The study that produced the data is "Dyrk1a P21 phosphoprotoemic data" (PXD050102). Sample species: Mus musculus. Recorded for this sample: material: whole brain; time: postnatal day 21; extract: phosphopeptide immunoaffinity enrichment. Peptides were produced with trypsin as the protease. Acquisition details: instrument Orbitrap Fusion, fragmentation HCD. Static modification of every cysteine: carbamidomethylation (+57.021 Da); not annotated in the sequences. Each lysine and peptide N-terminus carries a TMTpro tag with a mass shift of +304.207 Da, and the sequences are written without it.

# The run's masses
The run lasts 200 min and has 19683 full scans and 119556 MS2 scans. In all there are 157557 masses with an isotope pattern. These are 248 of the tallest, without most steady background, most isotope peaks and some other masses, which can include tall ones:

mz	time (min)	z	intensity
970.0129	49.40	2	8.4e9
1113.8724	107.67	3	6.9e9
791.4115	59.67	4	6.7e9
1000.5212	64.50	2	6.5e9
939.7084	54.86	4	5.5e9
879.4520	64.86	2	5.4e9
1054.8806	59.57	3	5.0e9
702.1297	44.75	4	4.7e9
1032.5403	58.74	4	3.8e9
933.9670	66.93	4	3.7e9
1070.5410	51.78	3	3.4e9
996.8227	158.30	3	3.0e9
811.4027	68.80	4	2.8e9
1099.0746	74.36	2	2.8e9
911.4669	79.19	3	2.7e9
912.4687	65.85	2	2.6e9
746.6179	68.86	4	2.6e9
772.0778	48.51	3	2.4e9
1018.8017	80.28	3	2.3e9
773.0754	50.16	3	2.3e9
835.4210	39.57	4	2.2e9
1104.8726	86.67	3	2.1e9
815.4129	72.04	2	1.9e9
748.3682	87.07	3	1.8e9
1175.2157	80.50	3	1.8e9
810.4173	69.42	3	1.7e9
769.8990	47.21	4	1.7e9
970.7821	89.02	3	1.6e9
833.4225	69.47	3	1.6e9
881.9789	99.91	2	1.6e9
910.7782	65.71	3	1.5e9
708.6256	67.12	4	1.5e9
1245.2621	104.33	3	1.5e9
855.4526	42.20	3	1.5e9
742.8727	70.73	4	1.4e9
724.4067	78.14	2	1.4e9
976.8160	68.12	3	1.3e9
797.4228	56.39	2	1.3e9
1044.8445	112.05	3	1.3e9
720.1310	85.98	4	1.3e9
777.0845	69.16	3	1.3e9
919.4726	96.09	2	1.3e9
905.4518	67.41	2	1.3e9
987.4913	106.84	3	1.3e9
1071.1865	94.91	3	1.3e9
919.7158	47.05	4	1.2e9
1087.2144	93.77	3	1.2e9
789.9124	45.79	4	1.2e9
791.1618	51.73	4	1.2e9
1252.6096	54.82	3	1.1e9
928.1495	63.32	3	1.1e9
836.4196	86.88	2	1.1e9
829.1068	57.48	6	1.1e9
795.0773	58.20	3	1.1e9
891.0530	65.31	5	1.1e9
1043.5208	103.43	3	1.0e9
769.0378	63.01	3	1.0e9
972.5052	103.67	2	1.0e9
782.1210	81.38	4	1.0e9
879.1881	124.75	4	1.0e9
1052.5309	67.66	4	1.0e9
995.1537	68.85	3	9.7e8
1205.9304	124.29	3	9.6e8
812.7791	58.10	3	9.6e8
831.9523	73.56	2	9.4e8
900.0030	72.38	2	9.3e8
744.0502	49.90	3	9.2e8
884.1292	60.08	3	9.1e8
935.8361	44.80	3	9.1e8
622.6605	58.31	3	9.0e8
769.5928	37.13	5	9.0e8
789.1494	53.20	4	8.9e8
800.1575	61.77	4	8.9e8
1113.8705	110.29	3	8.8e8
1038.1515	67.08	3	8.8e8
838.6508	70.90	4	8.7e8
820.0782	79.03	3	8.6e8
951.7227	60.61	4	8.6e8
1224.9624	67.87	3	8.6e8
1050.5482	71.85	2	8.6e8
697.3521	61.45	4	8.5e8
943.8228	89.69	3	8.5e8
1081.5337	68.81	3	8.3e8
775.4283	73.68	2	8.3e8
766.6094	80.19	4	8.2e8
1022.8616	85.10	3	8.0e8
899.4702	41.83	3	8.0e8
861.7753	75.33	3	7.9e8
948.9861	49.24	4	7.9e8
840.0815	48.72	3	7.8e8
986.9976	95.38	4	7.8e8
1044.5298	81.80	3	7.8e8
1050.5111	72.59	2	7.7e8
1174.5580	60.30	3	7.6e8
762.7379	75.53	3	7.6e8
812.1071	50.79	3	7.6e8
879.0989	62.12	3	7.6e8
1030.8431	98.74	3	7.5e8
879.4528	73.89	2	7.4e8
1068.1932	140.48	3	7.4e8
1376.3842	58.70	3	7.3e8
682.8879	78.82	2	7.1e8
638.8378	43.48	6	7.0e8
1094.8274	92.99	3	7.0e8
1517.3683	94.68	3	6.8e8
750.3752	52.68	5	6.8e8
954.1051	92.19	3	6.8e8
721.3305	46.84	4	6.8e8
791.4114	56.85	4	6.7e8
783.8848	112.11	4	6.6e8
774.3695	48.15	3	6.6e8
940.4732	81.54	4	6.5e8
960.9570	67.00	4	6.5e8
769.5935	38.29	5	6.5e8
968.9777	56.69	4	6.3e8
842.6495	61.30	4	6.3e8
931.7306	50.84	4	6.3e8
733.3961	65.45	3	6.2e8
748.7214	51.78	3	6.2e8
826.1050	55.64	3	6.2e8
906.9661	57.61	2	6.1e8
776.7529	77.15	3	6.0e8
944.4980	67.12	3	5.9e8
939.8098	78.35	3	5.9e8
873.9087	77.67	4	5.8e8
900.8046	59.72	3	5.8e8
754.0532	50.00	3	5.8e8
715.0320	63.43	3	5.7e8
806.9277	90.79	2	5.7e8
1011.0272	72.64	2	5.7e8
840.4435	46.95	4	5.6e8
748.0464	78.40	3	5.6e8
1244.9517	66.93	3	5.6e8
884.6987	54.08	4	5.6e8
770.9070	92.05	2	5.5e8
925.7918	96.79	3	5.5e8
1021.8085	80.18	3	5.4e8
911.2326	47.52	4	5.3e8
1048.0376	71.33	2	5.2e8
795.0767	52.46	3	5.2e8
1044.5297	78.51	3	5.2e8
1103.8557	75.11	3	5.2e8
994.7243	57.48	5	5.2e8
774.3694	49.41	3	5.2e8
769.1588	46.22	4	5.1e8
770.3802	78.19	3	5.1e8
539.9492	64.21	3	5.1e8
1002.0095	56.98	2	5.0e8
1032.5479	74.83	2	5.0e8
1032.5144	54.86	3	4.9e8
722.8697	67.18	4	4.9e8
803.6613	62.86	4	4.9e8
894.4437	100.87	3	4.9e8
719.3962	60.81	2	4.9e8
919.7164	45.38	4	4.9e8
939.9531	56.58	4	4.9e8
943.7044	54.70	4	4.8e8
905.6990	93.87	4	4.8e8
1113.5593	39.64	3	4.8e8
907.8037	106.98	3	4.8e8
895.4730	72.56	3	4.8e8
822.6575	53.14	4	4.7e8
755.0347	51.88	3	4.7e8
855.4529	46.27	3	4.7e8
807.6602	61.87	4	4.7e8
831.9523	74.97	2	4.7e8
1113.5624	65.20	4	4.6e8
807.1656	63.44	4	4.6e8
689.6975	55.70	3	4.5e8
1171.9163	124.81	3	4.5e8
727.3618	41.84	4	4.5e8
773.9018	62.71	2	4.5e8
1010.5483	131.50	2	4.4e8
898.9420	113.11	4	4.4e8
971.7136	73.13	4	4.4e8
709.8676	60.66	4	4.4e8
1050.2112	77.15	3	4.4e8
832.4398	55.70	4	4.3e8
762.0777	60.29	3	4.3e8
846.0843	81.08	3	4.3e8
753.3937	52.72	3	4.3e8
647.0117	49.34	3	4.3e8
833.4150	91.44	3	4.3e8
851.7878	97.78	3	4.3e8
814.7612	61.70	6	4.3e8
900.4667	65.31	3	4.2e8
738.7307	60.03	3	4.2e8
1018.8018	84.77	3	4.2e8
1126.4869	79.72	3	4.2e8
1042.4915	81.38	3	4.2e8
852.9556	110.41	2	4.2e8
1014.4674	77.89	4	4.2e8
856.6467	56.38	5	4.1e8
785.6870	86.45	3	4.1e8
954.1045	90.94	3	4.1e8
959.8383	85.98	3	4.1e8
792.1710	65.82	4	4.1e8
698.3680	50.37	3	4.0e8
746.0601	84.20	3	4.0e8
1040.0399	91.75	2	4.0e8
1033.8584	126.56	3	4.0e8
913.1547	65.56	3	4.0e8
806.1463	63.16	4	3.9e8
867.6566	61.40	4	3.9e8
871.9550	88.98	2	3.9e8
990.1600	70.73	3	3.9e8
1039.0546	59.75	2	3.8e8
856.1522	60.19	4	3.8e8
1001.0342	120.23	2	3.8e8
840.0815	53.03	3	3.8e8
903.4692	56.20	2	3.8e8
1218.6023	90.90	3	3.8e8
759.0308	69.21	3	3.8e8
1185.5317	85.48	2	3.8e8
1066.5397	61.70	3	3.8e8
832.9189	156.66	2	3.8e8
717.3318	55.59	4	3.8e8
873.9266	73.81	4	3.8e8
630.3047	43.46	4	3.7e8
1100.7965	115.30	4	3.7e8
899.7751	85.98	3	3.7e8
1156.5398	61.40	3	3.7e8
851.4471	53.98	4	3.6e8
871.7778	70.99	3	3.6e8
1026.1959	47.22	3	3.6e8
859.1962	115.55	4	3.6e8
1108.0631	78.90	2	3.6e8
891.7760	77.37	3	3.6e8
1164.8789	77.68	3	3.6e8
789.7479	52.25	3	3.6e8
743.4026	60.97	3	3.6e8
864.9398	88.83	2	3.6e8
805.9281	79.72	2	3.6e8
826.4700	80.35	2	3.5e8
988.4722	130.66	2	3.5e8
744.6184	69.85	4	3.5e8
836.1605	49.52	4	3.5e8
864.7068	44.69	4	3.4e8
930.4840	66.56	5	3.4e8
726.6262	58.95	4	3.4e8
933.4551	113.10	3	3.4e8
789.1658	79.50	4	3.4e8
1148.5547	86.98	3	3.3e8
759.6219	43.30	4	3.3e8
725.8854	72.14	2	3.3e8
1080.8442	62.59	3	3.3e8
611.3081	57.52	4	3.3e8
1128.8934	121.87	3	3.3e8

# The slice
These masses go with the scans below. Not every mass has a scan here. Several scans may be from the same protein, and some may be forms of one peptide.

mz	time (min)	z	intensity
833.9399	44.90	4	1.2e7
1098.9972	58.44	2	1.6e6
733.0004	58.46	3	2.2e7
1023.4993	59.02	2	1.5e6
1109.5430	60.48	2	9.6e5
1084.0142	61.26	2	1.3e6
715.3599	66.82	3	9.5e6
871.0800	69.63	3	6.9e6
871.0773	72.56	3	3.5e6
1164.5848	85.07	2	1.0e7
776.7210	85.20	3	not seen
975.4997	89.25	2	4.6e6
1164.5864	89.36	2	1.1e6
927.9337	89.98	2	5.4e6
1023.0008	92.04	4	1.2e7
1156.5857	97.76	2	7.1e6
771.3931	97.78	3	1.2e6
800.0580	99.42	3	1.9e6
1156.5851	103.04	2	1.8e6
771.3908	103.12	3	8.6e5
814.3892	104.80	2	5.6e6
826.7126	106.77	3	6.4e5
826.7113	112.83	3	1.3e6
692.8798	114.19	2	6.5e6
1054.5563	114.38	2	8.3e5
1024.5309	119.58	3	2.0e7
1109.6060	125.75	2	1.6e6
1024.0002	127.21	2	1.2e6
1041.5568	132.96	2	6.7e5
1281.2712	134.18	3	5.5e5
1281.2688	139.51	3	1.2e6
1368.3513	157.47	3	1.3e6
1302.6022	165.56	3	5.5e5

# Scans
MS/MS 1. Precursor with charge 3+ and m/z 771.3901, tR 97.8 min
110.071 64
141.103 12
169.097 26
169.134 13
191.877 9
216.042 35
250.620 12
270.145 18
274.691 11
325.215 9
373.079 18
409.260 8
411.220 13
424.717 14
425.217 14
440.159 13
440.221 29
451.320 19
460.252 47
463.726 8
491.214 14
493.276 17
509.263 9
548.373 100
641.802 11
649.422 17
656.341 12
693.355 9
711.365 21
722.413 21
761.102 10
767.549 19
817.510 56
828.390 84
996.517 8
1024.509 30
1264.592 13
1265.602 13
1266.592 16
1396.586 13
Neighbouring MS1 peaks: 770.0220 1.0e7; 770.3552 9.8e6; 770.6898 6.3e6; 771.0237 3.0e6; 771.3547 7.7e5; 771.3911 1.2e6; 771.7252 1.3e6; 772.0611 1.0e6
Peptide call: GMYDGPVY(+79.97)EVPATPK (99%)
Source protein: Dihydropyrimidinase-related protein 1 (Crmp1, Q6P1J1)
What each peak is:
internal PA-CO 141.103
internal PA 169.097
immonium Y(ph) 216.042
internal PAT 270.145
y2(2+) 274.691
y3(2+) 325.215
internal Y(+79.97)E 373.079
y5(2+) 409.260
internal PVY(+79.97) 440.159
y1 451.320
b2 493.276
y2 548.373
y3 649.422
b3 656.341
y5 817.510
b5 828.390
a7 996.517
b7 1024.509
b9 1396.586

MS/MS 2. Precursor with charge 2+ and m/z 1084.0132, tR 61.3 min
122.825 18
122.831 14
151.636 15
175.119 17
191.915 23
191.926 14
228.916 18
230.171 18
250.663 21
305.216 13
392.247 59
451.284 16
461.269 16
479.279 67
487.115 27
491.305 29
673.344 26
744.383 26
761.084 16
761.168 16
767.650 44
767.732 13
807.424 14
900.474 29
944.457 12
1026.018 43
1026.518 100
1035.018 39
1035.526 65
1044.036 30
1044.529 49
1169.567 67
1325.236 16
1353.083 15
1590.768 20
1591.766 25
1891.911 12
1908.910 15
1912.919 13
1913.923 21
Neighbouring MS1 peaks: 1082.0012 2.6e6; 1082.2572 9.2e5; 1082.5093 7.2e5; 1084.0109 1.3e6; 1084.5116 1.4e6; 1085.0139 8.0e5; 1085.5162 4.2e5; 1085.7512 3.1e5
Peptide call: SSPPASS(+79.97)PQAEAPTGGWR (70%); alternatively SSPPAS(+79.97)SPQAEAPTGGWR (20%)
These differ only in where the modification sits.
Source protein: G protein-coupled receptor kinase (GRK6, O70296)
What each peak is (first sequence):
y1 175.119
whole tag 305.216
b1 392.247
a2 451.284
b2-H2O 461.269
b2 479.279
y6 673.344
y7 744.383
b7-H3PO4 900.474
y9 944.457
precursor-H3PO4(2+) 1035.018
precursor-H3PO4(2+) 13C 1035.526
y11 1169.567
y16-H3PO4 1590.768
y16-H3PO4 13C 1591.766

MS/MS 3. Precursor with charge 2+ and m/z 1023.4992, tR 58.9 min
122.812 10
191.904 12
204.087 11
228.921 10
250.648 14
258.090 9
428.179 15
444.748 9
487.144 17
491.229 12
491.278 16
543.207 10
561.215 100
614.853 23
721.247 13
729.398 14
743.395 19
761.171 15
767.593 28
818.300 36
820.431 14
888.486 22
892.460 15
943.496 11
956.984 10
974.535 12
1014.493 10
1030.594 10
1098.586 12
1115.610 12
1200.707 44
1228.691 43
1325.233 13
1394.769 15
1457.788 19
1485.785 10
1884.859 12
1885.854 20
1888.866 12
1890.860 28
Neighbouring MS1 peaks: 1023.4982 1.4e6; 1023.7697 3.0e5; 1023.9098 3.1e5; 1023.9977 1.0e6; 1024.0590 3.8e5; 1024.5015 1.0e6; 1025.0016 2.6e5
Peptide call: SAGRPDAVGLPCPGGSED (90%)
Source protein: Dihydropyrimidinase-related protein 1 (Crmp1, Q6P1J1)
What each peak is:
internal PC 258.090
internal PGGSE 428.179
y6-H2O 543.207
y6 561.215
b10(2+) 614.853
y7 721.247
b12(2+) 743.395
y8 818.300
b14(2+) 820.431
b6 888.486
b16(2+) 892.460
b17(2+) 956.984
precursor-H2O(2+) 1014.493
b9-NH3 1098.586
b9 1115.610
a10 1200.707
b10 1228.691
a12 1457.788
b12 1485.785

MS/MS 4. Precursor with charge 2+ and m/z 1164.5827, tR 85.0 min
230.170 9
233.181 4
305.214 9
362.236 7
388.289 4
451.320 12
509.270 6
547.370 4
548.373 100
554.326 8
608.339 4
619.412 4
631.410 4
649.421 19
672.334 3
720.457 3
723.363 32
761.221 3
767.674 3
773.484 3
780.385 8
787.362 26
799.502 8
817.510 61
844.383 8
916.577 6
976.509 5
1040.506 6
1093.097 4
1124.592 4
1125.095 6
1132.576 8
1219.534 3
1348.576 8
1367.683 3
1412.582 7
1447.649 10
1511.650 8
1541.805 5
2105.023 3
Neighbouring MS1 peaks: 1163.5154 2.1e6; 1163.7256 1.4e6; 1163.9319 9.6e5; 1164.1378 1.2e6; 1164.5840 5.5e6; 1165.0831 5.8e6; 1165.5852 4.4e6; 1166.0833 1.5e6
Compared with scan 1, the neutral mass is about 16.00 Da heavier. The peaks in common include scan 1's y1, y2, y3 and y5. Shifted by that mass: scan 1's b2 to 509.270, b3 to 672.334, b5 to 844.383, b7 to 1040.506, b9 to 1412.582.
Peptide call: GM(+15.99)YDGPVY(+79.97)EVPATPK (99%)
Source protein: Dihydropyrimidinase-related protein 1 (Crmp1, Q6P1J1)
What each peak is:
whole tag 305.214
b1 362.236
y1 451.320
b2 509.270
y2 548.373
b3-CH4SO 608.339
y3-H2O 631.410
y3 649.421
b3 672.334
y4 720.457
b4-CH4SO 723.363
b5-CH4SO 780.385
b4 787.362
y5-H2O 799.502
y5 817.510
b5 844.383
y6 916.577
b7-CH4SO 976.509
b7 1040.506
precursor-CH4SO(2+) 1132.576
b8-CH4SO 1219.534
b9-CH4SO 1348.576
b9 1412.582
b10-CH4SO 1447.649
b10 1511.650
y11 1541.805

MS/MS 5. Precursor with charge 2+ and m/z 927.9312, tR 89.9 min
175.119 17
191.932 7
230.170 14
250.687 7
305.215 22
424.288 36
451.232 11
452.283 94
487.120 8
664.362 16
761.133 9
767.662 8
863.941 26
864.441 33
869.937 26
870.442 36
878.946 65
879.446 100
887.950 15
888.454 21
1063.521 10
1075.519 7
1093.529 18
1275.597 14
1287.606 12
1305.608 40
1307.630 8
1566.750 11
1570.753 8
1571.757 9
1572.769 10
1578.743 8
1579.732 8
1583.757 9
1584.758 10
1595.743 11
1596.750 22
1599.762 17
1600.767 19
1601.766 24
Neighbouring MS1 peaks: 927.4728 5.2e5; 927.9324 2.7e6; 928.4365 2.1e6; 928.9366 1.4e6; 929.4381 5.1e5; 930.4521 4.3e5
Peptide call: FPDT(+79.97)ASVQSSFER (30%); alternatively FPDTAS(+79.97)VQSSFER (30%); alternatively FPDTASVQSS(+79.97)FER (15%); alternatively FPDTASVQS(+79.97)SFER (10%)
These differ only in where the modification sits.
Source protein: SAFB-like transcription modulator (Sltm, Q8CH25)
What each peak is (first sequence):
y1 175.119
whole tag 305.215
a1 424.288
y3 451.232
b1 452.283
b3 664.362
precursor-H3PO4(2+) 878.946
precursor-H3PO4(2+) 13C 879.446
y10-H3PO4 1093.529
y12-H3PO4 1305.608

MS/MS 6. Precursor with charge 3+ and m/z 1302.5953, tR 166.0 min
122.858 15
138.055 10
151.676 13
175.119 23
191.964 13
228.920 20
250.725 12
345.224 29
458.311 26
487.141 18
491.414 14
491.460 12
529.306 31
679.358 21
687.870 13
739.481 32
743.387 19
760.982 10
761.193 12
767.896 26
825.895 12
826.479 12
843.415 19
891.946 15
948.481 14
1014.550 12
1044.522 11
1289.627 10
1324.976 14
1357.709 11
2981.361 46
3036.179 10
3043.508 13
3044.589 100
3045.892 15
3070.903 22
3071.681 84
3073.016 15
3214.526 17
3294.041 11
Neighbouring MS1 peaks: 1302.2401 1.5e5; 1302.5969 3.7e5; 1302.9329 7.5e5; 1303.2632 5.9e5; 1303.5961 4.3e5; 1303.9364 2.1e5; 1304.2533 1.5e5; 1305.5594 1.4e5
Peptide call: SHPSLSTTNQQMS(+79.97)PIIQS(+79.97)VGS(+79.97)TS(+79.97)SSPALLGIR (35%); alternatively SHPSLSTTNQQMS(+79.97)PIIQS(+79.97)VGST(+79.97)S(+79.97)SSPALLGIR (20%); alternatively SHPSLSTTNQQMS(+79.97)PIIQSVGS(+79.97)T(+79.97)S(+79.97)SSPALLGIR (15%); alternatively SHPSLSTTNQQMS(+79.97)PIIQS(+79.97)VGS(+79.97)T(+79.97)SSSPALLGIR (15%)
These differ only in where the modification sits.
Source protein: Plakophilin-4 (Pkp4, Q68FH0)
What each peak is (first sequence):
y1 175.119
y3 345.224
y4 458.311
b2 529.306
b10(2+) 679.358
y7 739.481
b11(2+) 743.387
b5 826.479
b13-H3PO4(2+) 843.415
b14-H3PO4(2+) 891.946
b15-H3PO4(2+) 948.481
b7 1014.550
b10 1357.709

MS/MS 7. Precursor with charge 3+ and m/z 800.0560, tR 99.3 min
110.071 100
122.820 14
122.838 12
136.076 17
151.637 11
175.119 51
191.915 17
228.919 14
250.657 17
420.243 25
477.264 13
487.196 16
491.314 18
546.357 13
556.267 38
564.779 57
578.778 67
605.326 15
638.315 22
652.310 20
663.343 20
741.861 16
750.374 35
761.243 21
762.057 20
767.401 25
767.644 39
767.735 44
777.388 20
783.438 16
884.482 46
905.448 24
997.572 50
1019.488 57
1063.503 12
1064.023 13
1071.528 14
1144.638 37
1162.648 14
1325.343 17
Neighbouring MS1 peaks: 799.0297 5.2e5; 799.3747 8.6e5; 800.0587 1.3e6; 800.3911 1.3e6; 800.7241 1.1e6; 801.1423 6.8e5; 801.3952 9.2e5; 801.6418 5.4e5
Peptide call: DGWNQNHFIT(+79.97)PVSTLER (90%); alternatively DGWNQNHFITPVS(+79.97)TLER (5%)
These differ only in where the modification sits.
Source protein: Plakophilin-4 (Pkp4, Q68FH0)
What each peak is (first sequence):
immonium H 110.071
y1 175.119
b1 420.243
b2 477.264
b7(2+) 578.778
y5 605.326
b8(2+) 652.310
b3 663.343
b10-H3PO4(2+) 750.374
precursor-H3PO4(3+) 767.401
precursor-H3PO4(3+) 13C 767.735
b4 777.388
y7-H2O 783.438
y8-H3PO4 884.482
b5 905.448
y9-H3PO4 997.572
b6 1019.488
y10-H3PO4 1144.638

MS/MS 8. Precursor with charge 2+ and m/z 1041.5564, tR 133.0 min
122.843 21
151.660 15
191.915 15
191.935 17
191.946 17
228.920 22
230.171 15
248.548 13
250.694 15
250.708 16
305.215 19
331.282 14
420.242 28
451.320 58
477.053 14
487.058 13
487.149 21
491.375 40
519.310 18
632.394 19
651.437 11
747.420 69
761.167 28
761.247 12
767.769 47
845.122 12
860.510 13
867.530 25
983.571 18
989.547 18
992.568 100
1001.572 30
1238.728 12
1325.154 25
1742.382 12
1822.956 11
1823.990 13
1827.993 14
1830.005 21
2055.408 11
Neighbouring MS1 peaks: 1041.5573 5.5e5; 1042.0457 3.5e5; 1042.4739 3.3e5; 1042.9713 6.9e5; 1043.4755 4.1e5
Peptide call: DVLDIEQFS(+79.97)TVK (99%)
Source protein: G protein-coupled receptor kinase (GRK6, O70296) (or a close relative)
What each peak is:
whole tag 305.215
b1 420.242
y1 451.320
b2 519.310
b3 632.394
y3 651.437
b4 747.420
b5 860.510
y5-H3PO4 867.530
b6 989.547
precursor-H3PO4(2+) 992.568

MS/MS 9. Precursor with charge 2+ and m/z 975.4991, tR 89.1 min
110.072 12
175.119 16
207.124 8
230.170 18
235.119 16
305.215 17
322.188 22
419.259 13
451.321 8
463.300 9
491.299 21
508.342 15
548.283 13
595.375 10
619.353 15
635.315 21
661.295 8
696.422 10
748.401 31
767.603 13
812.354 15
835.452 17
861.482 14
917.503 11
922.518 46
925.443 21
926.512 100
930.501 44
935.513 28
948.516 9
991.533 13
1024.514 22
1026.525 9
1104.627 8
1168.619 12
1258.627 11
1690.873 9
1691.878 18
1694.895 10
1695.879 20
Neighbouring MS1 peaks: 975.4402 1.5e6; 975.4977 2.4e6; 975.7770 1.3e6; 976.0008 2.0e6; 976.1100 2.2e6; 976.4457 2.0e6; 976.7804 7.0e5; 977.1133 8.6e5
Peptide call: WQELS(+79.97)PETSGK (99%)
Source protein: E3 ubiquitin-protein ligase RNF216 (Rnf216, P58283)
What each peak is:
whole tag 305.215
y1 451.321
a1 463.300
b1 491.299
y2 508.342
y3 595.375
b2 619.353
y4 696.422
b3 748.401
b4 861.482
y6 922.518
precursor-H3PO4(2+) 926.512
b5-H3PO4 930.501
y7-H3PO4 991.533
y8-H3PO4 1104.627

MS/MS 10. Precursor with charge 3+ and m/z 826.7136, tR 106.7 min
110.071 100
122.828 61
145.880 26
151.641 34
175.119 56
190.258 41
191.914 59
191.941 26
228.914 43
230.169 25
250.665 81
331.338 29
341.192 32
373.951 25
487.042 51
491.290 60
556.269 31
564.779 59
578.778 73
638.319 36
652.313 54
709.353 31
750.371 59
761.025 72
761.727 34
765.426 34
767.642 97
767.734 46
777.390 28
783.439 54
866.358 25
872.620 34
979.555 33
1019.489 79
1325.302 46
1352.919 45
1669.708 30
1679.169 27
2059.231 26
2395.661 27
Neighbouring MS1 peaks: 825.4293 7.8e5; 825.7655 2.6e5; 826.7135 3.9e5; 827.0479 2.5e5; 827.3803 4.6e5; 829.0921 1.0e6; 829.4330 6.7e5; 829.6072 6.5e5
Relative to scan 7, the neutral mass is about 79.97 Da heavier. The peaks in common include that scan's b4, b6, b7(2+), b8(2+) and y1.
Peptide call: DGWNQNHFIT(+79.97)PVS(+79.97)TLER (65%); alternatively DGWNQNHFIT(+79.97)PVST(+79.97)LER (25%)
These differ only in where the modification sits.
Source protein: Plakophilin-4 (Pkp4, Q68FH0)
What each peak is (first sequence):
immonium H 110.071
y1 175.119
b7(2+) 578.778
b8(2+) 652.313
b10-H3PO4(2+) 750.371
b4 777.390
y7-H3PO4 783.439
b6 1019.489

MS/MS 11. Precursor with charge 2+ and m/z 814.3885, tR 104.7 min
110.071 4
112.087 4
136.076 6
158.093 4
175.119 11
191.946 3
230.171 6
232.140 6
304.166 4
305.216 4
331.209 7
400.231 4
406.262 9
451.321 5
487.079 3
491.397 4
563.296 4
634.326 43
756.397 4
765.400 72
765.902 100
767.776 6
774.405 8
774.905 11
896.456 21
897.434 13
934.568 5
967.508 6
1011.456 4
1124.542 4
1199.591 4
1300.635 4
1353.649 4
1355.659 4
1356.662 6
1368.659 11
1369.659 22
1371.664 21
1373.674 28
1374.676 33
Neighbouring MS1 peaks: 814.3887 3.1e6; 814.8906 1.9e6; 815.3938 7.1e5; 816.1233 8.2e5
Peptide call: TIDFDAYS(+79.97)VGR (99%)
Source protein: Dihydropyrimidinase-related protein 1 (Crmp1, Q6P1J1)
What each peak is:
immonium R-NH3 112.087
immonium Y 136.076
y1-NH3 158.093
y1 175.119
y2 232.140
whole tag 305.216
y3 331.209
y4-H3PO4 400.231
b1 406.262
y5-H3PO4 563.296
y6-H3PO4 634.326
precursor-H3PO4(2+) 765.400
precursor-H3PO4(2+) 13C 765.902
b6 967.508
y9-H3PO4 1011.456
y10-H3PO4 1124.542
b8-H3PO4 1199.591

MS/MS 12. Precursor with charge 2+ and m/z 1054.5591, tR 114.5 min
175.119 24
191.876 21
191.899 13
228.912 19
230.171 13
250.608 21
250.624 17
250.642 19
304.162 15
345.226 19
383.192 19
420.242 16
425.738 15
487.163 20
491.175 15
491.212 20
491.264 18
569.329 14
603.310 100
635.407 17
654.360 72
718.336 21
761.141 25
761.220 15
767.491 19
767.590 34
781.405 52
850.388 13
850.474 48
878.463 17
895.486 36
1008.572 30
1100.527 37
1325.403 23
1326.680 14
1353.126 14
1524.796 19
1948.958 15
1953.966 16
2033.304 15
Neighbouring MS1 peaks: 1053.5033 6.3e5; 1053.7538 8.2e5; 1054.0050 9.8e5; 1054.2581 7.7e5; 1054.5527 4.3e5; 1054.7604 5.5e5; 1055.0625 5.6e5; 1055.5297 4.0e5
Peptide call: DNFTLIPEGVN(+0.98)GIEER (99%)
Source protein: Dihydropyrimidinase-related protein 1 (Crmp1, Q6P1J1) (or a close relative)
What each peak is:
y1 175.119
y2 304.162
internal PEGV 383.192
b1 420.242
y5 603.310
y6 718.336
b5-NH3 878.463
b5 895.486
b6 1008.572
y10 1100.527
y12 1326.680

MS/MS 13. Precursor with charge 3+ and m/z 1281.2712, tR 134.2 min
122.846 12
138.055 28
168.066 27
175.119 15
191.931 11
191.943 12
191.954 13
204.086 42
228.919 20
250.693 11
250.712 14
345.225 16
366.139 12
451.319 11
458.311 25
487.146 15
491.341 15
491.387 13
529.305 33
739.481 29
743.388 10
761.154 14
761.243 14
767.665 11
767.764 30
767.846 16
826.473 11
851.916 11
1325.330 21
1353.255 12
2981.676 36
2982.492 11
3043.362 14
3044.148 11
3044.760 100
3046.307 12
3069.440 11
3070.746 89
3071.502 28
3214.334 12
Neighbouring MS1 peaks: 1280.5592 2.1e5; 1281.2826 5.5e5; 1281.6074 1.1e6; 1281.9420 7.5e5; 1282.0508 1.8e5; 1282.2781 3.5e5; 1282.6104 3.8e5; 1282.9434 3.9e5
Peptide call: SHPSLSTTNQQM(+15.99)S(+79.97)PIIQS(+79.97)VGSTSSS(+79.97)PALLGIR (15%); alternatively SHPSLSTTNQQM(+15.99)S(+79.97)PIIQSVGS(+79.97)TSSS(+79.97)PALLGIR (15%)
These differ only in where the modification sits.
Source protein: Plakophilin-4 (Pkp4, Q68FH0), if the peptide is right
What each peak is (first sequence):
y1 175.119
y3 345.225
y4 458.311
b2 529.305
y7 739.481
b11(2+) 743.388
b5 826.473

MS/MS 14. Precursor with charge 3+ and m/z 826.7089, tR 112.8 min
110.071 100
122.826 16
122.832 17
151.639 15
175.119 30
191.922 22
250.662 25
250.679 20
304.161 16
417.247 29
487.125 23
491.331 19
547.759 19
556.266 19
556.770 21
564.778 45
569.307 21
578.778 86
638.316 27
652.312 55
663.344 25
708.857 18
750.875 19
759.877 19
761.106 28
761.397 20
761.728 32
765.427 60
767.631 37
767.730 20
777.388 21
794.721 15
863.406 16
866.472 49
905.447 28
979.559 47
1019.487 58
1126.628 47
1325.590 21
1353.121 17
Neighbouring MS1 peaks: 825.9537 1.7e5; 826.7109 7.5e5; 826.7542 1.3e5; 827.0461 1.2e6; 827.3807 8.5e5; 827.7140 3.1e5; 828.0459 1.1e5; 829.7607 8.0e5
Against scan 7, the neutral mass is about 79.96 Da heavier. Shared peaks include that scan's b3, b4, b5, b6, b7(2+), b8(2+) and y1.
Peptide call: DGWNQNHFITPVS(+79.97)T(+79.97)LER (80%); alternatively DGWNQNHFIT(+79.97)PVS(+79.97)TLER (10%); alternatively DGWNQNHFIT(+79.97)PVST(+79.97)LER (10%)
These differ only in where the modification sits.
Source protein: Plakophilin-4 (Pkp4, Q68FH0)
What each peak is (first sequence):
immonium H 110.071
y1 175.119
y2 304.161
y3 417.247
b7(2+) 578.778
b8(2+) 652.312
b3 663.344
b9(2+) 708.857
b4 777.388
y7-H3PO4 863.406
b5 905.447
b6 1019.487

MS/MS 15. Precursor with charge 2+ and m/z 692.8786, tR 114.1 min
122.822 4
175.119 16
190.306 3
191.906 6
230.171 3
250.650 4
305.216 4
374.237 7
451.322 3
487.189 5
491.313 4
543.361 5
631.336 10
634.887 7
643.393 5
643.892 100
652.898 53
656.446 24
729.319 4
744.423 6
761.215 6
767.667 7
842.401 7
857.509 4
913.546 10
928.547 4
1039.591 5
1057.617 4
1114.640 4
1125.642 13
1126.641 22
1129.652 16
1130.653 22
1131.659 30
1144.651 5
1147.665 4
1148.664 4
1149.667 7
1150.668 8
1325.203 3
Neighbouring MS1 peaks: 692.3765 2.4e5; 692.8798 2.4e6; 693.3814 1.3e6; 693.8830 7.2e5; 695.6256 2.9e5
Peptide call: S(+79.97)AADIIALAR (99%)
Source protein: Dihydropyrimidinase-related protein 1 (Crmp1, Q6P1J1)
What each peak is:
y1 175.119
whole tag 305.216
y5 543.361
b4-H3PO4 631.336
precursor-H3PO4(2+) 643.892
y6 656.446
b4 729.319
b5-H3PO4 744.423
b5 842.401
b6-H3PO4 857.509
y9 913.546
b7-H3PO4 928.547

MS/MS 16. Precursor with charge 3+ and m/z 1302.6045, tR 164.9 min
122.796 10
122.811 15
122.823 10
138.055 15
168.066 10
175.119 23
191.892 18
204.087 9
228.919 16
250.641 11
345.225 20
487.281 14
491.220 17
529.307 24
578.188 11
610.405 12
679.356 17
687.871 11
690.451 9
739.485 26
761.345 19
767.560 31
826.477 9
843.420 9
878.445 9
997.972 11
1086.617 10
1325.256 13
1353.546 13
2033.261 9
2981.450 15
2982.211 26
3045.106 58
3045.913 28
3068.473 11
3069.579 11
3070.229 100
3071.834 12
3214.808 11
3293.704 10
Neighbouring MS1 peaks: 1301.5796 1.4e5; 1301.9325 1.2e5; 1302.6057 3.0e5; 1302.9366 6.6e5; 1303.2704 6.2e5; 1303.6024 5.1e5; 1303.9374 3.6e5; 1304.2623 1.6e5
Peptide call: SHPSLSTTNQQMS(+79.97)PIIQS(+79.97)VGS(+79.97)TSSS(+79.97)PALLGIR (20%); alternatively SHPSLSTTNQQMS(+79.97)PIIQS(+79.97)VGST(+79.97)SSS(+79.97)PALLGIR (10%); alternatively SHPSLSTTNQQMS(+79.97)PIIQSVGS(+79.97)T(+79.97)SSS(+79.97)PALLGIR (10%)
These differ only in where the modification sits.
Source protein: Plakophilin-4 (Pkp4, Q68FH0), if the peptide is right
What each peak is (first sequence):
y1 175.119
y3 345.225
b2 529.307
b10(2+) 679.356
y7 739.485
b5 826.477
b13-H3PO4(2+) 843.420

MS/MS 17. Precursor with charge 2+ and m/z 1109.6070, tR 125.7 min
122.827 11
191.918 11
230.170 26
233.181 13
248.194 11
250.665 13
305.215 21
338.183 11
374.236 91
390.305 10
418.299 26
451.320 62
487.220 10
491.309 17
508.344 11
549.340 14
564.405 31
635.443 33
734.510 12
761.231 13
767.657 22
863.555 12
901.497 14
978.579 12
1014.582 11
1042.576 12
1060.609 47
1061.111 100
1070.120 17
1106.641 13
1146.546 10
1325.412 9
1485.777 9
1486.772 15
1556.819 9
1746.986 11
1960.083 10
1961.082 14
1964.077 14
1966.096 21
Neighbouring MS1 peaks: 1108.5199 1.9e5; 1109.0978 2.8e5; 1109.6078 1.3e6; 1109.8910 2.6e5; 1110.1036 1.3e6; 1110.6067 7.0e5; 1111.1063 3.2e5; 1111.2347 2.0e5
Peptide call: S(+79.97)SVDRALNQEVALK (90%)
Source protein: Hypoxia-inducible factor 1-alpha (Hif1a, Q3UCW2)
What each peak is:
whole tag 305.215
y1 451.320
y2 564.405
y3 635.443
y4 734.510
y5 863.555

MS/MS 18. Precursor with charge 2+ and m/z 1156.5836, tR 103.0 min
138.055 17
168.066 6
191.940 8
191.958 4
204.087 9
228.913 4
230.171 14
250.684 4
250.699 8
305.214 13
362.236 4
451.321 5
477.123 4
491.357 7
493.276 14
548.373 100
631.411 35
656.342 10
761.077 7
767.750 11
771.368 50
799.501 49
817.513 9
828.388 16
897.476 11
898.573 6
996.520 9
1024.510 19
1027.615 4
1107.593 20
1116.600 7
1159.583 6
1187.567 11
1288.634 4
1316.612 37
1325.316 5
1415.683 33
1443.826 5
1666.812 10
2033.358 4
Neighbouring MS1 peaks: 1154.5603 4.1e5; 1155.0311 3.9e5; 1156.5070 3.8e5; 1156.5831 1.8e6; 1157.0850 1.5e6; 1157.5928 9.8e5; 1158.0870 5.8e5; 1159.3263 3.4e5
The same neutral mass as scan 1, in a different charge state, but 5 min later. A modification may sit on another residue here, which would move the fragments between the two sites. The peaks in common include scan 1's b2, b3, b5, b7, y1 and y2.
Peptide call: GMYDGPVYEVPAT(+79.97)PK (99%)
Source protein: Dihydropyrimidinase-related protein 1 (Crmp1, Q6P1J1)
What each peak is:
whole tag 305.214
b1 362.236
y1 451.321
b2 493.276
y2 548.373
y3-H3PO4 631.411
b3 656.342
b4 771.368
y5-H3PO4 799.501
b5 828.388
y5 897.476
y6-H3PO4 898.573
a7 996.520
b7 1024.510
y7-H3PO4 1027.615
precursor-H3PO4(2+) 1107.593
a8 1159.583
b8 1187.567
b9 1316.612
b10 1415.683
y11-H3PO4 1443.826
b13-H3PO4 1666.812

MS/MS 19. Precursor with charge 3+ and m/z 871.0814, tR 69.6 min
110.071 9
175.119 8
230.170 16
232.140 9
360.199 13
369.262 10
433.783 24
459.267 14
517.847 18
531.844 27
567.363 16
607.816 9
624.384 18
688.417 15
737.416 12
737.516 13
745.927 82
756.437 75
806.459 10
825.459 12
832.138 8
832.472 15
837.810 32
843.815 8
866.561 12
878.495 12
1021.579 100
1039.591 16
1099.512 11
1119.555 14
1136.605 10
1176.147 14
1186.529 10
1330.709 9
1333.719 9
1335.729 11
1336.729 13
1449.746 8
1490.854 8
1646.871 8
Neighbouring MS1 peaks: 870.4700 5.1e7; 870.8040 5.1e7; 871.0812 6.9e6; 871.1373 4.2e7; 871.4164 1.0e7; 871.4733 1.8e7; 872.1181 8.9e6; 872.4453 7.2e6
Peptide call: NLHQS(+79.97)NFSLSGAQIDDNNPR (30%); alternatively NLHQSNFS(+79.97)LSGAQIDDNNPR (25%)
These differ only in where the modification sits.
Source protein: Dihydropyrimidinase-related protein 1 (Crmp1, Q6P1J1), if the peptide is right
What each peak is (first sequence):
immonium H 110.071
y1 175.119
b8-H3PO4(2+) 607.816
y10 1099.512
y11 1186.529

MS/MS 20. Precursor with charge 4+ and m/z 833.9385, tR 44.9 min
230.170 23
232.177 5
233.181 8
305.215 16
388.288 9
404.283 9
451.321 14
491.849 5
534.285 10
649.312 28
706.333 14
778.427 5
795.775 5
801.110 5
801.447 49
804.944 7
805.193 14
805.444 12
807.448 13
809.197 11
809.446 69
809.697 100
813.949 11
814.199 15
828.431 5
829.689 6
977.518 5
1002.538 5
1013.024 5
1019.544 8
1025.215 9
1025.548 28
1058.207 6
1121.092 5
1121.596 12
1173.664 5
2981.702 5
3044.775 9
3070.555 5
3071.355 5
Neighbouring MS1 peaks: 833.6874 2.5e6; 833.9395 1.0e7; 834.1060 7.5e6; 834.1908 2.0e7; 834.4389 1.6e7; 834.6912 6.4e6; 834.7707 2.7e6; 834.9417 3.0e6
Peptide call: NDDGPSGQTSESLKKS(+79.97)EEK (60%); alternatively NDDGPS(+79.97)GQTSESLKKSEEK (10%); alternatively NDDGPSGQTSES(+79.97)LKKSEEK (5%); alternatively NDDGPSGQTS(+79.97)ESLKKSEEK (5%)
These differ only in where the modification sits.
Source protein: SAFB-like transcription modulator (Sltm, Q8CH25)
What each peak is (first sequence):
whole tag 305.215
y1 451.321
b2 534.285
b3 649.312
b4 706.333
y4-H3PO4 778.427
precursor-H3PO4(4+) 809.446
precursor-H3PO4(4+) 13C 809.697
precursor-NH3(4+) 829.689
b14(2+) 1013.024

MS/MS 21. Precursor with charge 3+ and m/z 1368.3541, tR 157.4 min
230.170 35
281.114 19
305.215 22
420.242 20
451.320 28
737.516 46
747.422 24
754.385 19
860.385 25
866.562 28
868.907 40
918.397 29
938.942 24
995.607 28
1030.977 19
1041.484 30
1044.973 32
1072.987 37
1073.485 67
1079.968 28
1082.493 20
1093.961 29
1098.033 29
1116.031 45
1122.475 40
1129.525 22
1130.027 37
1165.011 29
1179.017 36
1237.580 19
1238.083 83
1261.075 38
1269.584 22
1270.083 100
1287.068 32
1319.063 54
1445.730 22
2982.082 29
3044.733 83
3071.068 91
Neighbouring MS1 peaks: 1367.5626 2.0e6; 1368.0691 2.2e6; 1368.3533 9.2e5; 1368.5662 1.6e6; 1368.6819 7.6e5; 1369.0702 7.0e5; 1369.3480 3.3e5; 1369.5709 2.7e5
Peptide call: DVLDIEQFS(+79.97)T(+79.97)VKGVDLEPTDQDFYQK isolated at M+1 (35%); alternatively FAFEEFSEQSICQARASVM(+15.99)VYDDTSKK isolated at M+1 (10%); alternatively DVLDIEQFS(+79.97)TVKGVDLEPTDQDFY(+79.97)QK isolated at M+1 (5%)
Source protein: G protein-coupled receptor kinase (GRK6, O70296), if the peptide is right
What each peak is (first sequence):
whole tag 305.215
b1 420.242
y1 451.320
b4 747.422
y9 1445.730

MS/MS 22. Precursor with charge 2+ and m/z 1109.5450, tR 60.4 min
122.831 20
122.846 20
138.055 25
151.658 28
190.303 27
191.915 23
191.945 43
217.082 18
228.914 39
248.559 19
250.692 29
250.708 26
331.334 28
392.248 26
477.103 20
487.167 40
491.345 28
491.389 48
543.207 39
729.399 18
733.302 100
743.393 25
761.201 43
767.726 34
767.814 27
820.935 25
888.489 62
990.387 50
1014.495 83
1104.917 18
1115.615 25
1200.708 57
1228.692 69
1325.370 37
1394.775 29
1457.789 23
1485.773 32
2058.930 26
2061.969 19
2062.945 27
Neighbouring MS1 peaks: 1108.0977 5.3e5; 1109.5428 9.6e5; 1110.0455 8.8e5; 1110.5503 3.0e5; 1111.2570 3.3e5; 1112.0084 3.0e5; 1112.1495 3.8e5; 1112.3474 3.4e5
Against scan 3, the neutral mass is about 172.09 Da heavier. Recurring here: scan 3's b6, b9, b10, b12 and b12(2+). Shifted by that mass: scan 3's y6 to 733.302 (y8 here), y8 to 990.387 (y10 here).
Peptide call: SAGRPDAVGLPCPGGSEDTA (90%)
Source protein: Dihydropyrimidinase-related protein 1 (Crmp1, Q6P1J1)
What each peak is:
b1 392.248
internal PGGSED 543.207
y8 733.302
b12(2+) 743.393
b6 888.489
y10 990.387
b18(2+) 1014.495
b9 1115.615
a10 1200.708
b10 1228.692
a12 1457.789
b12 1485.773

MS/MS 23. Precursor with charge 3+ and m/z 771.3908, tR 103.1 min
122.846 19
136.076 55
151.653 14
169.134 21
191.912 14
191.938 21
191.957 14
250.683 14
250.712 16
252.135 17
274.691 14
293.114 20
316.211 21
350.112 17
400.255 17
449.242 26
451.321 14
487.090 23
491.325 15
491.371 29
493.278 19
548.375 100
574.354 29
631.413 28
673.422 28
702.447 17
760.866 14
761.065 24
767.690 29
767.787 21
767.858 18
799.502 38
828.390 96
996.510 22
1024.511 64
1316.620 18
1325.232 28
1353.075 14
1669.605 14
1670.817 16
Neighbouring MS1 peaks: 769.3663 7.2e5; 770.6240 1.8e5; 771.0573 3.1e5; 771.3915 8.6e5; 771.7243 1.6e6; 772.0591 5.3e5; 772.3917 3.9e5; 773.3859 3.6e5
Same neutral mass as scan 18, at another charge and at about the same time. Recurring here: that scan's b2, b5, b7, b9, y1 and y2.
Peptide call: GMYDGPVYEVPAT(+79.97)PK (99%)
Source protein: Dihydropyrimidinase-related protein 1 (Crmp1, Q6P1J1)
What each peak is:
immonium Y 136.076
y2(2+) 274.691
internal YE 293.114
y3-H3PO4(2+) 316.211
internal PAT(+79.97) 350.112
y5-H3PO4(2+) 400.255
y5(2+) 449.242
y1 451.321
b2 493.278
y2 548.375
y3-H3PO4 631.413
y4-H3PO4 702.447
y5-H3PO4 799.502
b5 828.390
b7 1024.511
b9 1316.620

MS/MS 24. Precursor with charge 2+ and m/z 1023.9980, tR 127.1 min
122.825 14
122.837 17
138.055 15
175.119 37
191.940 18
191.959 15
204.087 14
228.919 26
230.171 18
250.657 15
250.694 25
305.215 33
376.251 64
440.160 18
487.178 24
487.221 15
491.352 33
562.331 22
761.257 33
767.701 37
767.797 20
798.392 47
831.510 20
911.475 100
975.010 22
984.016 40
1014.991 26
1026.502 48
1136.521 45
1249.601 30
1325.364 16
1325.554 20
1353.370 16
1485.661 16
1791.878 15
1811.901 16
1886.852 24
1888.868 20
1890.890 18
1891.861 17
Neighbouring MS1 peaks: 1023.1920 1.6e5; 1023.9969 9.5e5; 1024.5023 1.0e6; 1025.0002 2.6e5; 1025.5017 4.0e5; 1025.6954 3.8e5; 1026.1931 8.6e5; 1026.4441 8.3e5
Peptide call: AWNTEDDLPVY(+79.97)LAR (90%)
Source protein: Dihydropyrimidinase-related protein 1 (Crmp1, Q6P1J1)
What each peak is:
y1 175.119
whole tag 305.215
b1 376.251
internal PVY(+79.97) 440.160
b2 562.331
y6 798.392
y7 911.475
precursor-H3PO4(2+) 975.010
precursor-H2O(2+) 1014.991
y8 1026.502
b7 1136.521
b8 1249.601
y12 1485.661

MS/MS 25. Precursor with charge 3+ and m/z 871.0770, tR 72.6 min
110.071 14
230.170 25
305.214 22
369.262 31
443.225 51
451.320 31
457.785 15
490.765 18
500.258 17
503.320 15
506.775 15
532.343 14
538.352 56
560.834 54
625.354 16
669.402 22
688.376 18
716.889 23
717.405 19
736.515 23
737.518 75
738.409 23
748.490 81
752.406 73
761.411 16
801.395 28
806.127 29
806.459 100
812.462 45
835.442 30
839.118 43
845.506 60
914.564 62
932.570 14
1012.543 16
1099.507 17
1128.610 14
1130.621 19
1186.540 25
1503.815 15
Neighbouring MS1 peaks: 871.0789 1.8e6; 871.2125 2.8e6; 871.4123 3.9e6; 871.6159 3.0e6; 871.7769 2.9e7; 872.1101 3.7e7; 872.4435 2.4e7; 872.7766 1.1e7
Peptide call: NLHQS(+79.97)NFSLSGAQIDDNNPR (85%)
Source protein: Dihydropyrimidinase-related protein 1 (Crmp1, Q6P1J1)
What each peak is:
immonium H 110.071
whole tag 305.214
b6-H3PO4(2+) 490.765
y4 500.258
b2 532.343
b3 669.402
y10 1099.507
y11 1186.540

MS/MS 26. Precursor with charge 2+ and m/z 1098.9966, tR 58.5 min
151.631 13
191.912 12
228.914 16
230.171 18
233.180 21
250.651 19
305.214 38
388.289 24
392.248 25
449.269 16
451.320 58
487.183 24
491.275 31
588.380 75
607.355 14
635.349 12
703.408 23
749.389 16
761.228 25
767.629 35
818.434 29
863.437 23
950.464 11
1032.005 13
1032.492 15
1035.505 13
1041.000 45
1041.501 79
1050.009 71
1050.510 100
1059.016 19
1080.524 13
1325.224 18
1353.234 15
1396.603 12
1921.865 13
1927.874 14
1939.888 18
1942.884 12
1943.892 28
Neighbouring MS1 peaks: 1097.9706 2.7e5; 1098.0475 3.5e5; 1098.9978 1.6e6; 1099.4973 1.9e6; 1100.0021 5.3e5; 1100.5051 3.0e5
Peptide call: SGWNNSS(+79.97)FDDDHK (98%)
Source protein: Plakophilin-4 (Pkp4, Q68FH0)
What each peak is:
whole tag 305.214
b1 392.248
b2 449.269
y1 451.320
y2 588.380
a3 607.355
b3 635.349
y3 703.408
b4 749.389
y4 818.434
b5 863.437
b6 950.464
precursor-H3PO4(2+) 1050.009
precursor-H3PO4(2+) 13C 1050.510
y6 1080.524
b10-H3PO4 1396.603

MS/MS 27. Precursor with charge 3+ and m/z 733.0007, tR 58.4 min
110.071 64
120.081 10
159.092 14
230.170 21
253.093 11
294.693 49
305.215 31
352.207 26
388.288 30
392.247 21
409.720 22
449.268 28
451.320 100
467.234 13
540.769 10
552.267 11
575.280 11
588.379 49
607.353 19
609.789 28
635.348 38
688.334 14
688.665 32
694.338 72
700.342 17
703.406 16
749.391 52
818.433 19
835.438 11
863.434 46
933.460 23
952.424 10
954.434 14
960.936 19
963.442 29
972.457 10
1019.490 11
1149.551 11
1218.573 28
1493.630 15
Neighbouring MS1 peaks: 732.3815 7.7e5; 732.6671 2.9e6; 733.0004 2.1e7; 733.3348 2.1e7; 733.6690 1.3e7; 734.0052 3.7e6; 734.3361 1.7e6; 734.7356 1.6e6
The same neutral mass as scan 26, at another charge and at about the same time. Recurring here: scan 26's b2, b3, b4, b5, y1, y2, y3 and y4.
Peptide call: SGWNNSS(+79.97)FDDDHK (98%)
Source protein: Plakophilin-4 (Pkp4, Q68FH0)
What each peak is:
immonium H 110.071
immonium F 120.081
immonium W 159.092
internal DH 253.093
y2(2+) 294.693
whole tag 305.215
y3(2+) 352.207
b1 392.247
y4(2+) 409.720
b2 449.268
y1 451.320
y5(2+) 467.234
y6(2+) 540.769
y7-H3PO4(2+) 575.280
y2 588.379
a3 607.353
b3 635.348
precursor-H3PO4(3+) 700.342
y3 703.406
b4 749.391
y4 818.433
a5 835.438
b5 863.434
y5 933.460
b7-H3PO4 1019.490
y7-H3PO4 1149.551

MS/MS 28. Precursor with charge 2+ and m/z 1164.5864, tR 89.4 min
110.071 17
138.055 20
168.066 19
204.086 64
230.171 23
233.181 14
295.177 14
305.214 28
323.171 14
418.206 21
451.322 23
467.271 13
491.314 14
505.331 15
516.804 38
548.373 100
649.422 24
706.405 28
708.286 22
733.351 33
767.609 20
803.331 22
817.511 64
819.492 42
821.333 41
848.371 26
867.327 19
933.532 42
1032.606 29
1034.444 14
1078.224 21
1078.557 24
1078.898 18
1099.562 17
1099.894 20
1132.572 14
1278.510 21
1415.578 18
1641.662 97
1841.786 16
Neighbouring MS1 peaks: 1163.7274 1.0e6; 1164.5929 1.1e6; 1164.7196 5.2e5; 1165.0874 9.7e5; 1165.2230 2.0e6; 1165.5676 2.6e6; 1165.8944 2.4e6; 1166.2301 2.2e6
The same precursor as scan 4, but 4 min later. A modification may sit on another residue here, which would move the fragments between the two sites. Shared peaks include scan 4's y1, y2, y3 and y5.
Peptide call: GM(+15.99)Y(+79.97)DGPVYEVPATPK (90%)
Source protein: Dihydropyrimidinase-related protein 1 (Crmp1, Q6P1J1)
What each peak is:
whole tag 305.214
y1 451.322
y2 548.373
y3 649.422
b4-CH4SO 803.331
y5 817.511
b4 867.327
precursor-CH4SO(2+) 1132.572

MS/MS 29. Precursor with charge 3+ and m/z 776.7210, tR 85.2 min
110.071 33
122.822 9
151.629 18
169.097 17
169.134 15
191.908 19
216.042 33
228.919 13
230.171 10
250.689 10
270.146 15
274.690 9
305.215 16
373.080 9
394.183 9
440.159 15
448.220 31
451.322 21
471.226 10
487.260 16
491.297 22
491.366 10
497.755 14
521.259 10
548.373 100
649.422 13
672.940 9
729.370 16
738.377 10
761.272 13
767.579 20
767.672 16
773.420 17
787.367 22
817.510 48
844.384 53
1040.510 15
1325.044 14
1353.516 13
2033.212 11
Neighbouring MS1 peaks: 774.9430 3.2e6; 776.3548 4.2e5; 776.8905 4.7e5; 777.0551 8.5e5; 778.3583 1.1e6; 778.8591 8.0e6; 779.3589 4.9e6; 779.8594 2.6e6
The same neutral mass as scan 4, at another charge and at about the same time. Shared peaks include that scan's b4, b5, b7, y1, y2, y3 and y5.
Peptide call: GM(+15.99)YDGPVY(+79.97)EVPATPK (99%)
Source protein: Dihydropyrimidinase-related protein 1 (Crmp1, Q6P1J1)
What each peak is:
immonium Y(ph) 216.042
internal PAT 270.146
y2(2+) 274.690
whole tag 305.215
internal PVY(+79.97) 440.159
y1 451.322
y2 548.373
y3 649.422
b4 787.367
y5 817.510
b5 844.384
b7 1040.510

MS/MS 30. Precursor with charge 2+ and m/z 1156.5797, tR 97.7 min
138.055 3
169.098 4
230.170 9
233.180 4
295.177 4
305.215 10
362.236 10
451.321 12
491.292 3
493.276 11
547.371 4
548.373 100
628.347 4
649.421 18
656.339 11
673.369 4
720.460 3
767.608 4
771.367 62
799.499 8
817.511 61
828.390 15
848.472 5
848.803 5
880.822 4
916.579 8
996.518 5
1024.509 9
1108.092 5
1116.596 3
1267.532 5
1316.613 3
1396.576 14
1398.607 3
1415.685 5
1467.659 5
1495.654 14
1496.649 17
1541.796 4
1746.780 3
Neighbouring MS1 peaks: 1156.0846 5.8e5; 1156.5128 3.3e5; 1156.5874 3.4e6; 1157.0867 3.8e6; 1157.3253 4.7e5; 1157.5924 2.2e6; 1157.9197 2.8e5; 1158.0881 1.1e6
Same neutral mass as scan 1, in a different charge state and at about the same time. The peaks in common include scan 1's b3, b5, b7, b9, y1, y2, y3 and y5.
Peptide call: GMYDGPVY(+79.97)EVPATPK (99%)
Source protein: Dihydropyrimidinase-related protein 1 (Crmp1, Q6P1J1)
What each peak is:
internal PA 169.098
whole tag 305.215
b1 362.236
y1 451.321
b2 493.276
y2 548.373
a3 628.347
y3 649.421
b3 656.339
y4 720.460
b4 771.367
y5-H2O 799.499
y5 817.511
b5 828.390
y6 916.579
a7 996.518
b7 1024.509
b8 1267.532
b9 1396.576
a10 1467.659
b10 1495.654
b10 13C 1496.649
y11 1541.796
b13-H2O 1746.780

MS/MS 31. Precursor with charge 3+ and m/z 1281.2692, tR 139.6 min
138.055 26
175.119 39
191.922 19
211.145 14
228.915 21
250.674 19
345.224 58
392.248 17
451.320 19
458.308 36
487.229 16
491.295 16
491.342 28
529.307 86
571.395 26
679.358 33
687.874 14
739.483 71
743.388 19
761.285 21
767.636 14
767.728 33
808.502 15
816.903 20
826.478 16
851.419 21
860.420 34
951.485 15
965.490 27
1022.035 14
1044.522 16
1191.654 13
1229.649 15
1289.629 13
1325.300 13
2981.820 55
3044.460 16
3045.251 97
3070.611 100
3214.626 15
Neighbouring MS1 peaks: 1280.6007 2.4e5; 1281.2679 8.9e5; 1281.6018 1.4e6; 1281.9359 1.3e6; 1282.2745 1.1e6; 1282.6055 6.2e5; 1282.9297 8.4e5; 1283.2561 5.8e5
Peptide call: SHPSLSTTNQQM(+15.99)SPIIQS(+79.97)VGS(+79.97)TSSS(+79.97)PALLGIR (40%); alternatively SHPSLSTTNQQM(+15.99)SPIIQSVGS(+79.97)T(+79.97)SSS(+79.97)PALLGIR (30%); alternatively SHPSLSTTNQQM(+15.99)SPIIQS(+79.97)VGST(+79.97)SSS(+79.97)PALLGIR (25%)
These differ only in where the modification sits.
Source protein: Plakophilin-4 (Pkp4, Q68FH0)
What each peak is (first sequence):
y1 175.119
internal PI 211.145
y3 345.224
b1 392.248
y4 458.308
b2 529.307
y5 571.395
b10(2+) 679.358
y7 739.483
b11(2+) 743.388
y8-H3PO4 808.502
b12(2+) 816.903
b5 826.478
b13-H2O(2+) 851.419
b13(2+) 860.420
b15(2+) 965.490
b16(2+) 1022.035
b9 1229.649

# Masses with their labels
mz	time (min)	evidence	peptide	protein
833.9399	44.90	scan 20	NDDGPSGQTSESLKKS(+79.97)EEK (site uncertain)	Sltm
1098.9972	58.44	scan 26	SGWNNSS(+79.97)FDDDHK	Pkp4
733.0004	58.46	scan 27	SGWNNSS(+79.97)FDDDHK	Pkp4
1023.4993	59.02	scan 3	SAGRPDAVGLPCPGGSED	Crmp1
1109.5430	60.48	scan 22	SAGRPDAVGLPCPGGSEDTA	Crmp1
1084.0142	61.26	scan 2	SSPPASS(+79.97)PQAEAPTGGWR (site uncertain)	GRK6
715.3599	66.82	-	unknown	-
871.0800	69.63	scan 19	NLHQS(+79.97)NFSLSGAQIDDNNPR (only a guess)	Crmp1, if the peptide is right
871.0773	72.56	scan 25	NLHQS(+79.97)NFSLSGAQIDDNNPR	Crmp1
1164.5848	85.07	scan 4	GM(+15.99)YDGPVY(+79.97)EVPATPK	Crmp1
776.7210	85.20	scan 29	GM(+15.99)YDGPVY(+79.97)EVPATPK	Crmp1
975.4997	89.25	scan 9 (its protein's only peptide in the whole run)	WQELS(+79.97)PETSGK	Rnf216 (rests on one peptide)
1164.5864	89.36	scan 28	GM(+15.99)Y(+79.97)DGPVYEVPATPK	Crmp1
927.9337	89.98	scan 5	FPDT(+79.97)ASVQSSFER (site uncertain)	Sltm
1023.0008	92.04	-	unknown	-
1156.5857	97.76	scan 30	GMYDGPVY(+79.97)EVPATPK	Crmp1
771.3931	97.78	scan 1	GMYDGPVY(+79.97)EVPATPK	Crmp1
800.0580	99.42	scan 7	DGWNQNHFIT(+79.97)PVSTLER (site uncertain)	Pkp4
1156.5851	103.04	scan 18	GMYDGPVYEVPAT(+79.97)PK	Crmp1
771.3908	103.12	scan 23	GMYDGPVYEVPAT(+79.97)PK	Crmp1
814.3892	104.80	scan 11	TIDFDAYS(+79.97)VGR	Crmp1
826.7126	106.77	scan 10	DGWNQNHFIT(+79.97)PVS(+79.97)TLER (site uncertain)	Pkp4
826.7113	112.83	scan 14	DGWNQNHFITPVS(+79.97)T(+79.97)LER (site uncertain)	Pkp4
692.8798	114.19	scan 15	S(+79.97)AADIIALAR	Crmp1
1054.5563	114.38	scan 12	DNFTLIPEGVN(+0.98)GIEER	Crmp1 (or a close relative)
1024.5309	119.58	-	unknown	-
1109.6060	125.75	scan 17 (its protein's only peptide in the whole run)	S(+79.97)SVDRALNQEVALK	Hif1a (rests on one peptide)
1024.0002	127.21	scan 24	AWNTEDDLPVY(+79.97)LAR	Crmp1
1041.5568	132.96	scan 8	DVLDIEQFS(+79.97)TVK	GRK6 (or a close relative)
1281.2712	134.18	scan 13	SHPSLSTTNQQM(+15.99)S(+79.97)PIIQS(+79.97)VGSTSSS(+79.97)PALLGIR (only a guess)	Pkp4, if the peptide is right
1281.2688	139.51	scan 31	SHPSLSTTNQQM(+15.99)SPIIQS(+79.97)VGS(+79.97)TSSS(+79.97)PALLGIR (site uncertain)	Pkp4
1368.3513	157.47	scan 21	DVLDIEQFS(+79.97)T(+79.97)VKGVDLEPTDQDFYQK isolated at M+1 (only a guess)	GRK6, if the peptide is right
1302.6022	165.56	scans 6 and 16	SHPSLSTTNQQMS(+79.97)PIIQS(+79.97)VGS(+79.97)TS(+79.97)SSPALLGIR (site uncertain)	Pkp4

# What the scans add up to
- Scans 1, 3, 4, 11, 12, 15, 18, 22, 23, 24, 25, 28, 29 and 30: 8 peptides of Dihydropyrimidinase-related protein 1 (Crmp1, Q6P1J1). These scans cover residues 7-20, 47-57, 66-85, 373-382, 460-475, 611-625 and 647-666 of its 686 residues. 1 of the peptides could also come from a close relative. Scan 19 may belong here too.
- Scans 2 and 8: 2 peptides of G protein-coupled receptor kinase (GRK6, O70296). These scans cover residues 476-487 and 572-589 of its 589 residues. 1 of the peptides could also come from a close relative. Scan 21 may belong here too.
- Scans 5 and 20: 2 peptides of SAFB-like transcription modulator (Sltm, Q8CH25). These scans cover residues 527-545 and 777-789 of its 1031 residues.
- Scans 6, 7, 10, 14, 26, 27 and 31: 3 peptides of Plakophilin-4 (Pkp4, Q68FH0). These scans cover residues 668-680, 1003-1019 and 1024-1055 of its 1190 residues. Scans 13 and 16 may belong here too.